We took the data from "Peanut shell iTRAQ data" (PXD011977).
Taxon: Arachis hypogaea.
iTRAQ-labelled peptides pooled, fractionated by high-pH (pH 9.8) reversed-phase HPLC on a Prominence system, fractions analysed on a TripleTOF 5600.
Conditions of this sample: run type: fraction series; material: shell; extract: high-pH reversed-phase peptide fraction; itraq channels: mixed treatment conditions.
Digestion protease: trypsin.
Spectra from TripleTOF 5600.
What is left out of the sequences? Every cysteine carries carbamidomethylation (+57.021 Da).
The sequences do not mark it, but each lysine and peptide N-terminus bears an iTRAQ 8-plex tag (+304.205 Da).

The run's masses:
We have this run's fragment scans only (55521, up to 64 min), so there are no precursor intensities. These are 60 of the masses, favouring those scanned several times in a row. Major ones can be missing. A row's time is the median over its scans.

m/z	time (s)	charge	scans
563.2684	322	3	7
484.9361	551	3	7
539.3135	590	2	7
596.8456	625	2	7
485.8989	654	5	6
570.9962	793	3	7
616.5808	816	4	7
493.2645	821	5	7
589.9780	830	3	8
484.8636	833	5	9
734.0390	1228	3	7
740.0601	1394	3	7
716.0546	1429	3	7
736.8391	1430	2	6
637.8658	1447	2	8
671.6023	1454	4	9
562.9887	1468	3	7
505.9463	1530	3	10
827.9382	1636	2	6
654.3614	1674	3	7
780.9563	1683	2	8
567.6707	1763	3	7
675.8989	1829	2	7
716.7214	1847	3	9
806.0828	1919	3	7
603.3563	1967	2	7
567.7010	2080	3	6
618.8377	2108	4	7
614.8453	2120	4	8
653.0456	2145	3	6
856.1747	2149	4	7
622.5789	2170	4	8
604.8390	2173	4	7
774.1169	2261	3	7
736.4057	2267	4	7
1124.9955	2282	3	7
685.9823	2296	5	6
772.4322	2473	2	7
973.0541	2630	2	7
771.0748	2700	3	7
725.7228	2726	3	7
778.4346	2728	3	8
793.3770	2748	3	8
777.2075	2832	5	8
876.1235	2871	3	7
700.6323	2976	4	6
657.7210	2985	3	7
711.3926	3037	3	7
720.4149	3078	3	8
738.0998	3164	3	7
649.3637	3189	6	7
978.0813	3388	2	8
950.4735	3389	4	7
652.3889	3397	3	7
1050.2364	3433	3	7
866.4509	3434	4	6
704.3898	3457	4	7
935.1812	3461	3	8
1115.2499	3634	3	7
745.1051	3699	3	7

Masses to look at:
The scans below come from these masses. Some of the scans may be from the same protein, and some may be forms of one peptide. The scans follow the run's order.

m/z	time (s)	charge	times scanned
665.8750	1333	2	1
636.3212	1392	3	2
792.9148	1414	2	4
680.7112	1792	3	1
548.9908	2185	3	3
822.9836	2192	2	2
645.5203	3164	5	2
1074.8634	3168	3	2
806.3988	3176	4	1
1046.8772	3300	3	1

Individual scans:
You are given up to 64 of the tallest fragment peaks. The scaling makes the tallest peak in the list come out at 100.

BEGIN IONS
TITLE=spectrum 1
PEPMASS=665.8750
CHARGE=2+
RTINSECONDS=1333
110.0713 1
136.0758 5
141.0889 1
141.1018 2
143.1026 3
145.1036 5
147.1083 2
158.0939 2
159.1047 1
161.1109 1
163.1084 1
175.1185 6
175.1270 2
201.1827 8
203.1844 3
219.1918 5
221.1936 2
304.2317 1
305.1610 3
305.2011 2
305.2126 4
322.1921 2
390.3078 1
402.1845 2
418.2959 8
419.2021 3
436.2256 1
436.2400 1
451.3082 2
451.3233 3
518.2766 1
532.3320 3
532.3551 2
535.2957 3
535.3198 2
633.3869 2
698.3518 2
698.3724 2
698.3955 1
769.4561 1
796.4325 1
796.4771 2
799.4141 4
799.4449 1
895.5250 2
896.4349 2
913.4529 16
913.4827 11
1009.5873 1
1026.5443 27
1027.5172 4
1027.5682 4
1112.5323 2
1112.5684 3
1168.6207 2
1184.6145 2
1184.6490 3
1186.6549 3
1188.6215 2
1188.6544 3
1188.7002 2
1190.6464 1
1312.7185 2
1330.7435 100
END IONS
First choice: INTYVNFR, probability 99%
Peak labels: 136.0758: immonium Y; 158.0939: y1-NH3; 175.1185: y1; 305.1610: y2-NH3; 305.2126: tag ion; 322.1921: y2; 390.3078: a1; 418.2959: b1; 419.2021: y3-NH3; 436.2256: y3; 518.2766: y4-NH3; 532.3320: b2; 535.2957: y4; 633.3869: b3; 698.3518: y5; 799.4141: y6; 895.5250: b5; 896.4349: y7-NH3; 913.4529: y7; 1330.7435: parent

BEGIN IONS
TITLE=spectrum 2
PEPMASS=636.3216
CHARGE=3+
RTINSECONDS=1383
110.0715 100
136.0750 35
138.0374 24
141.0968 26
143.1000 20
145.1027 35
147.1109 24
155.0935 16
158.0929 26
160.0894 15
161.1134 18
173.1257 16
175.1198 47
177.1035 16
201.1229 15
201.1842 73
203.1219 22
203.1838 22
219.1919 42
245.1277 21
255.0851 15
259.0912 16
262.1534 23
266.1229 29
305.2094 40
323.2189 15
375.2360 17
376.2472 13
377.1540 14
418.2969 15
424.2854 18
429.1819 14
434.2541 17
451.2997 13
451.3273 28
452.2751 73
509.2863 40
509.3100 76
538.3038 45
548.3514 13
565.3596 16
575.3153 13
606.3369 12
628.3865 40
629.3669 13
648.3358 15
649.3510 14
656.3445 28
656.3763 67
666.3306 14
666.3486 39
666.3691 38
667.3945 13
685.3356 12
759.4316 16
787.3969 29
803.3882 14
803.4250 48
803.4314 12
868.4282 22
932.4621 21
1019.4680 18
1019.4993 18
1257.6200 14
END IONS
First choice: FGFMTSEHQYISR, probability 99%
Peak labels: 110.0715: immonium H; 136.0750: immonium Y; 158.0929: y1-NH3; 175.1198: y1; 201.1229: internal IS; 245.1277: y2-NH3; 262.1534: y2; 375.2360: y3; 424.2854: a1; 452.2751: b1; 509.3100: b2; 538.3038: y4; 628.3865: a3; 656.3763: b3; 666.3486: y5; 685.3356: b9²⁺; 803.4250: y6; 932.4621: y7; 1019.4993: y8

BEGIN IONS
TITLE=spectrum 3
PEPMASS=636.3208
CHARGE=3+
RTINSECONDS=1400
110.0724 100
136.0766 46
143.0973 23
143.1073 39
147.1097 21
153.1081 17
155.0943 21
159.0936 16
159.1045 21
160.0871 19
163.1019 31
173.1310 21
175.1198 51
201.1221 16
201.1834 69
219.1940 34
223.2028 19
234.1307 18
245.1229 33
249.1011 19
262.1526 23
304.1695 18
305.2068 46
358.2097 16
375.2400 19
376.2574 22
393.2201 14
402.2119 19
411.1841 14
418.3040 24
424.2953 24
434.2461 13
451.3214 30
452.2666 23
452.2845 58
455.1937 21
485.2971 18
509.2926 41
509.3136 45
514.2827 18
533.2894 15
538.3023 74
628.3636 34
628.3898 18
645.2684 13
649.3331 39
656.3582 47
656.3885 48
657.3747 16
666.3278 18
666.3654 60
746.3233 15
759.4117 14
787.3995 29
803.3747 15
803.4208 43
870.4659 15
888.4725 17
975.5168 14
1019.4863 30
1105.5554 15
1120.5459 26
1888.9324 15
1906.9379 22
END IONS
The same precursor as scan 2 and at about the same time. Shared peaks include that scan's b1, y1, y2, y3, y4, y6 and y8.
First choice: FGFMTSEHQYISR, probability 99%
Peak labels: 110.0724: immonium H; 136.0766: immonium Y; 175.1198: y1; 245.1229: y2-NH3; 262.1526: y2; 358.2097: y3-NH3; 375.2400: y3; 402.2119: y6²⁺; 424.2953: a1; 452.2845: b1; 455.1937: internal TSEH; 509.2926: b2; 538.3023: y4; 628.3636: a3; 649.3331: y5-NH3; 656.3582: b3; 666.3654: y5; 787.3995: b4; 803.4208: y6; 870.4659: b5-H2O; 888.4725: b5; 1019.4863: y8; 1120.5459: y9

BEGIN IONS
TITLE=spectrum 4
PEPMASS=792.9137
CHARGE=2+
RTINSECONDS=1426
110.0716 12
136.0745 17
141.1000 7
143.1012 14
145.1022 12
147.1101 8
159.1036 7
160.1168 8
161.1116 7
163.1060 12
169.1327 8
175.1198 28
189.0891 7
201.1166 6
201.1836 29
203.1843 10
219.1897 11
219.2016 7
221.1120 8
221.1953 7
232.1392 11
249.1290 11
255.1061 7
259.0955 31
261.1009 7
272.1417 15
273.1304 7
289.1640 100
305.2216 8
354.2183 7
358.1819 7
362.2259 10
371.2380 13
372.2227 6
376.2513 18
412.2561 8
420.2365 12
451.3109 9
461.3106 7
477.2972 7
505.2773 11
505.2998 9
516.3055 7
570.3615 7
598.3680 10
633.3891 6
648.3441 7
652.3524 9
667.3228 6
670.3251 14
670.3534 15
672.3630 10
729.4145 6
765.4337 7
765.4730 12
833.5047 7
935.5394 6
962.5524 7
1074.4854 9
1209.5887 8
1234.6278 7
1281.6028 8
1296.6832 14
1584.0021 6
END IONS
First choice: AEFLSTVEN[Deamidated]NR, probability 99%
Peak labels: 175.1198: y1; 272.1417: y2-NH3; 289.1640: y2; 376.2513: b1; 477.2972: a2; 505.2998: b2; 652.3524: b3; 765.4337: b4; 1209.5887: y10; 1296.6832: b9

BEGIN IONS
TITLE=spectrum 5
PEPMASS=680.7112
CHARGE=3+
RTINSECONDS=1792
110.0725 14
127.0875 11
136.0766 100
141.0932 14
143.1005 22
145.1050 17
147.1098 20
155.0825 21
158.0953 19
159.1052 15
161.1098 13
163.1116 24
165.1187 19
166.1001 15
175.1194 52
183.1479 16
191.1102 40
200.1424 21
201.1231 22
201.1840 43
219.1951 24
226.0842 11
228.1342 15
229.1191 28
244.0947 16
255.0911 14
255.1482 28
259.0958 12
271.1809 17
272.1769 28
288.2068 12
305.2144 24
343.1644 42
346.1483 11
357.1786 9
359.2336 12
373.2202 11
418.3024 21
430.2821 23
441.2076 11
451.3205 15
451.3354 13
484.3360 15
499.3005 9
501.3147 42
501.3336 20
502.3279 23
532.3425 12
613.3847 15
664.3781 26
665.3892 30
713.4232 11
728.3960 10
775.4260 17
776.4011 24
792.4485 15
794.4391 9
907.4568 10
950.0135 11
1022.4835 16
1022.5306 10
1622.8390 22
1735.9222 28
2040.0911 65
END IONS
Compared with scan 1, the neutral mass is about 709.38 Da heavier. The peaks in common include that scan's b1, b2 and y1. Shifted by that mass: scan 1's y7 to 1622.8390 (y13 here).
First choice: INTYVNFRDEVLPR, probability 90%
Peak labels: 136.0766: immonium Y; 158.0953: y1-NH3; 175.1194: y1; 255.1482: y2-NH3; 272.1769: y2; 305.2144: tag ion; 418.3024: b1; 484.3360: y4; 532.3425: b2; 728.3960: y6; 1622.8390: y13

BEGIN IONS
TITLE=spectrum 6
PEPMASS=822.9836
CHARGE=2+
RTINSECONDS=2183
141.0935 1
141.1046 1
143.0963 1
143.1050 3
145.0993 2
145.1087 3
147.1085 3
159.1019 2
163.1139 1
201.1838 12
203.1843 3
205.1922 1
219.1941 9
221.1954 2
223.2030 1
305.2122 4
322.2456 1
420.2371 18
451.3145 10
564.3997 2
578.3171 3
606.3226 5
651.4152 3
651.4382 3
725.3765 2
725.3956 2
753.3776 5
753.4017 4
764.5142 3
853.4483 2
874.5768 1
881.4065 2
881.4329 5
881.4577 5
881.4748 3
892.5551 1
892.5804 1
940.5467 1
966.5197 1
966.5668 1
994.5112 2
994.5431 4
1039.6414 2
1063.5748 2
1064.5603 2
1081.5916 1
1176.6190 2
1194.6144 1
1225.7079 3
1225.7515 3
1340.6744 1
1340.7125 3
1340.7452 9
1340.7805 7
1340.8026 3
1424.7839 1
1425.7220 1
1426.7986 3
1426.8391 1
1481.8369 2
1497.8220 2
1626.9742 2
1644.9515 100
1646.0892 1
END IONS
First choice: DWFQLSLK, probability 99%
Peak labels: 305.2122: tag ion; 420.2371: b1; 451.3145: y1; 564.3997: y2; 578.3171: a2; 606.3226: b2; 651.4382: y3; 725.3956: a3; 753.3776: b3; 764.5142: y4; 853.4483: a4; 874.5768: y5-H2O; 881.4577: b4; 892.5804: y5; 994.5431: b5; 1039.6414: y6; 1176.6190: b7-H2O; 1225.7079: y7; 1644.9515: parent

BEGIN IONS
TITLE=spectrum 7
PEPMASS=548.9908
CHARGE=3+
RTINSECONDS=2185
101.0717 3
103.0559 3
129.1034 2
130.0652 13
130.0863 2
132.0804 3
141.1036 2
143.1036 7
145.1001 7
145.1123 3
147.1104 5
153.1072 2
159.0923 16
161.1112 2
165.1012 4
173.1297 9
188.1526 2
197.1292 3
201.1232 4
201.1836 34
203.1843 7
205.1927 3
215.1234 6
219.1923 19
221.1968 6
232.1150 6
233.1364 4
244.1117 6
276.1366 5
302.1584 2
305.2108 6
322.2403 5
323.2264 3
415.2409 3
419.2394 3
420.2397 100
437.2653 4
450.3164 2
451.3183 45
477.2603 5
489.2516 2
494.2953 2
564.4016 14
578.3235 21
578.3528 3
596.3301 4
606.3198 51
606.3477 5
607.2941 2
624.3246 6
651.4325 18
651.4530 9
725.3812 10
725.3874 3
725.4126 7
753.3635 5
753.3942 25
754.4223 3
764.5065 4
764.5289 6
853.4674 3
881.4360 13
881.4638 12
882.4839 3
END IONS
The same neutral mass as scan 6, in a different charge state and at about the same time. Shared peaks include that scan's b1, b2, b3, y1, y2, y3 and y4.
First choice: DWFQLSLK, probability 99%
Peak labels: 101.0717: immonium Q; 159.0923: immonium W; 173.1297: internal LS-CO; 201.1232: internal LS; 276.1366: internal FQ; 305.2108: tag ion; 420.2397: b1; 451.3183: y1; 564.4016: y2; 578.3235: a2; 606.3198: b2; 651.4325: y3; 725.3874: a3; 753.3942: b3; 764.5289: y4; 881.4360: b4

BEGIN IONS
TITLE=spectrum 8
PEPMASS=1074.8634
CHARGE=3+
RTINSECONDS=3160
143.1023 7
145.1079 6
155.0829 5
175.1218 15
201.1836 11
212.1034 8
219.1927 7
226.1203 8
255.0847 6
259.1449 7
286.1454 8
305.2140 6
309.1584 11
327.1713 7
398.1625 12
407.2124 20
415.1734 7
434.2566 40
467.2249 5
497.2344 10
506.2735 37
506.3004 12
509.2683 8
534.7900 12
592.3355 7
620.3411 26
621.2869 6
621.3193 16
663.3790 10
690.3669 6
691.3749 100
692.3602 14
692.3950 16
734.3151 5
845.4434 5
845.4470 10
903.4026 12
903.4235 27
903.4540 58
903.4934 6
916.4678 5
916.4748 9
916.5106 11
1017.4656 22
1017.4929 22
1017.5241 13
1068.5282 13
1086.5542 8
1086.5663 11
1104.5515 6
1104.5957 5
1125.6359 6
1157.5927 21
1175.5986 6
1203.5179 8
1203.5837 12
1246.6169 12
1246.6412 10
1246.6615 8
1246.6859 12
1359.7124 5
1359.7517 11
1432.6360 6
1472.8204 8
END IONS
First choice: EWAPGATSAALIGDFNNWNPNADVMTR, probability 99%
Peak labels: 155.0829: internal PG; 175.1218: y1; 212.1034: internal NP; 226.1203: internal APG; 259.1449: y2-NH3; 305.2140: tag ion; 407.2124: y3; 415.1734: internal NNW; 434.2566: b1; 497.2344: internal PNADV; 506.2735: y4; 592.3355: a2; 620.3411: b2; 663.3790: a3; 691.3749: b3; 845.4470: b5; 903.4235: y8; 916.4748: b6; 1017.4656: y9; 1017.5241: b7; 1086.5542: b8-H2O; 1104.5515: b8; 1157.5927: b9-H2O; 1175.5986: b9; 1246.6412: b10; 1359.7124: b11; 1472.8204: b12

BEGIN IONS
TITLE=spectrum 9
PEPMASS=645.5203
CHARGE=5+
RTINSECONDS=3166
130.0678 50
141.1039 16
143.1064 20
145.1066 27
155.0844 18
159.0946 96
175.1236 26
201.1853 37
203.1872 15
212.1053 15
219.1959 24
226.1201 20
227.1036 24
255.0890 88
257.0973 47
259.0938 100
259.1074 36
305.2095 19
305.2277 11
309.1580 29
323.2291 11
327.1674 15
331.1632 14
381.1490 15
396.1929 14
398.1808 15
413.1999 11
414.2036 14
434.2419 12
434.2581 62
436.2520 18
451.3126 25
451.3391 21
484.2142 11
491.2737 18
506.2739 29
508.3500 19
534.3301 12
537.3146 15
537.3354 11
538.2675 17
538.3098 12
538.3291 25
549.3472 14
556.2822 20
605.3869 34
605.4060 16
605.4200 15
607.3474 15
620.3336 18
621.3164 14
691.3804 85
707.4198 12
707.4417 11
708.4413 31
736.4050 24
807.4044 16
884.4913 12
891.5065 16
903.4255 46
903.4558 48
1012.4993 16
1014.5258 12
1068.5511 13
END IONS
First choice: EWAPGATSAALIGDFNNWNPNADVMTR at M+1, probability 50%
Peak labels: 159.0946: immonium W; 226.1201: internal APG; 305.2095: tag ion; 327.1674: internal PGAT; 331.1632: internal ATSA; 398.1808: internal WNP; 434.2581: b1; 506.2739: y4; 620.3336: b2; 691.3804: b3; 903.4255: y8

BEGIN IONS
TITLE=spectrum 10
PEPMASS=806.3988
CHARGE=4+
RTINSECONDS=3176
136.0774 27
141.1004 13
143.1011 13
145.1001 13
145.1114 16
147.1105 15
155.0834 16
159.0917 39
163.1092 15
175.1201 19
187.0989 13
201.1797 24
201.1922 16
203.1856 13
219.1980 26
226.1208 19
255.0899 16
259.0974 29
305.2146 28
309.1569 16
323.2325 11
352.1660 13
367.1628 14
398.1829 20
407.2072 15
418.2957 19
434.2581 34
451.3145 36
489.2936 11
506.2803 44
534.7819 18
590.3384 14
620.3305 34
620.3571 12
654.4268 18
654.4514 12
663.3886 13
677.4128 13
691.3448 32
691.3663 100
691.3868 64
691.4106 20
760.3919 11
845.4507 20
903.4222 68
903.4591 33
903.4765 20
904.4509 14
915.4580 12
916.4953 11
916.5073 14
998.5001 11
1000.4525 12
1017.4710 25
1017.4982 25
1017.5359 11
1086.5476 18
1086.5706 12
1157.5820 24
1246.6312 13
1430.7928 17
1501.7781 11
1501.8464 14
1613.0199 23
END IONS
Same neutral mass as scan 8, in a different charge state and at about the same time. The peaks in common include scan 8's b6, b7, b10, y1, y3, y4, y8 and y9.
First choice: EWAPGATSAALIGDFNNWNPNADVMTR, probability 90%
Peak labels: 159.0917: immonium W; 175.1201: y1; 226.1208: internal APG; 305.2146: tag ion; 398.1829: internal WNP; 407.2072: y3; 434.2581: b1; 506.2803: y4; 620.3305: b2; 663.3886: a3; 691.3663: b3; 845.4507: b5; 903.4222: y8; 916.4953: b6; 1000.4525: y9-NH3; 1017.4710: y9; 1017.5359: b7; 1086.5476: b8-H2O; 1157.5820: b9-H2O; 1246.6312: b10

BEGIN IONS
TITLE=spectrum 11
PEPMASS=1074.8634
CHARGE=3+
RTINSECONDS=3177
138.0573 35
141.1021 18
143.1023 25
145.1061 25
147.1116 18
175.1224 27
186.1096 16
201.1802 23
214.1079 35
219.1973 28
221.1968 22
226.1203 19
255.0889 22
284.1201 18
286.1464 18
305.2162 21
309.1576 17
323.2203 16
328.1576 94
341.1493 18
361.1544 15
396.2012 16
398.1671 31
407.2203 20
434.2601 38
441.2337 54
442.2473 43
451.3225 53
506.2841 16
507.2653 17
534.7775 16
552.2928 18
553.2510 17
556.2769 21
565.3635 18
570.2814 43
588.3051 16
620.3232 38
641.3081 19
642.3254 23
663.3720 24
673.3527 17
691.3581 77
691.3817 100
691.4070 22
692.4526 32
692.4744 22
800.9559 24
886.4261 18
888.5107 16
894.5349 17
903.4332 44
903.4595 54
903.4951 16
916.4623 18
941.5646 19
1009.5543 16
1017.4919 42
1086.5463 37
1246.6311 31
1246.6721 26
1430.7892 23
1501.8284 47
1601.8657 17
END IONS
Same precursor as scan 8 and at about the same time. The peaks in common include scan 8's b1, b3, b10, y1, y4 and y8.
First choice: EWAPGATSAALIGDFNNWNPNADVMTR, probability 90%
Peak labels: 175.1224: y1; 226.1203: internal APG; 305.2162: tag ion; 434.2601: b1; 506.2841: y4; 620.3232: b2; 663.3720: a3; 673.3527: b3-H2O; 691.3817: b3; 886.4261: y8-NH3; 903.4332: y8; 1017.4919: y9; 1086.5463: b8-H2O; 1246.6311: b10

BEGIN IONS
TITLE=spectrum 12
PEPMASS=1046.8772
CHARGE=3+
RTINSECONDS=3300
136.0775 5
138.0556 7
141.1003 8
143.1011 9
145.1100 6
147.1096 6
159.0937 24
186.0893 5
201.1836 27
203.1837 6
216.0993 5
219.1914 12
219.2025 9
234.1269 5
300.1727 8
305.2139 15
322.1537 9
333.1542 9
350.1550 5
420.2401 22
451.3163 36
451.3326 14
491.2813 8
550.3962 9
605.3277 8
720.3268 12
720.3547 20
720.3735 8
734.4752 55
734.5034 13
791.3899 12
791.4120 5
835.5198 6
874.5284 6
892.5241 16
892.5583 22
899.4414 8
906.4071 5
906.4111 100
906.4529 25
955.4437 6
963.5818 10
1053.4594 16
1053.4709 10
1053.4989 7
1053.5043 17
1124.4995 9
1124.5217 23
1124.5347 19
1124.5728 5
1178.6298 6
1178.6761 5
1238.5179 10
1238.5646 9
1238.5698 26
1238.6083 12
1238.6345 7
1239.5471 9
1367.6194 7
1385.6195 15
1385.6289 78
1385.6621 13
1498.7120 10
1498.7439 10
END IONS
First choice: DANDADFANFLLWYSQAGTPSVK, probability 99%
Peak labels: 136.0775: immonium Y; 159.0937: immonium W; 186.0893: internal AN; 216.0993: internal SQ; 300.1727: internal LW; 305.2139: tag ion; 333.1542: internal FAN; 420.2401: b1; 451.3163: y1; 491.2813: b2; 550.3962: y2; 605.3277: b3; 720.3547: b4; 734.4752: y4; 791.3899: b5; 835.5198: y5; 874.5284: y6-H2O; 892.5241: y6; 906.4111: b6; 963.5818: y7; 1053.4709: b7; 1124.5217: b8; 1178.6761: y9; 1238.5646: b9; 1367.6194: b10-H2O; 1385.6289: b10; 1498.7120: b11

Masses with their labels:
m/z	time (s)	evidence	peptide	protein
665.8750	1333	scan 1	INTYVNFR	1,4-alpha-glucan-branching enzyme 1, chloroplastic/amyloplastic (A0A445CQC8)
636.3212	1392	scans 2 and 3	FGFMTSEHQYISR	1,4-alpha-glucan-branching enzyme 1, chloroplastic/amyloplastic (A0A445CQC8)
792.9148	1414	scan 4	AEFLSTVEN[Deamidated]NR	Puromycin-sensitive aminopeptidase (A0A445DU18)
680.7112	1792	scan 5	INTYVNFRDEVLPR	1,4-alpha-glucan-branching enzyme 1, chloroplastic/amyloplastic (A0A445CQC8)
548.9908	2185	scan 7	DWFQLSLK	Puromycin-sensitive aminopeptidase (A0A445DU18)
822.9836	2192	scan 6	DWFQLSLK	Puromycin-sensitive aminopeptidase (A0A445DU18)
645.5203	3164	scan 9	EWAPGATSAALIGDFNNWNPNADVMTR at M+1 (only a guess)	1,4-alpha-glucan-branching enzyme 1, chloroplastic/amyloplastic (A0A445CQC8), if the peptide is right
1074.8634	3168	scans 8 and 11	EWAPGATSAALIGDFNNWNPNADVMTR	1,4-alpha-glucan-branching enzyme 1, chloroplastic/amyloplastic (A0A445CQC8)
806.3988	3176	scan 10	EWAPGATSAALIGDFNNWNPNADVMTR	1,4-alpha-glucan-branching enzyme 1, chloroplastic/amyloplastic (A0A445CQC8)
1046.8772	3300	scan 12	DANDADFANFLLWYSQAGTPSVK	Puromycin-sensitive aminopeptidase (A0A445DU18)

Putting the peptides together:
- Scans 1, 2, 3, 5, 8, 10 and 11: 4 peptides of 1,4-alpha-glucan-branching enzyme 1, chloroplastic/amyloplastic (Ahy_A06g028110, A0A445CQC8). These scans cover residues 227-253, 351-364 and 742-754 of its 896 residues. Scan 9 may belong here too.
- Scans 4, 6, 7 and 12: 3 peptides of Puromycin-sensitive aminopeptidase (Ahy_A03g012627, A0A445DU18). These scans cover residues 410-417, 565-587 and 805-815 of its 1022 residues.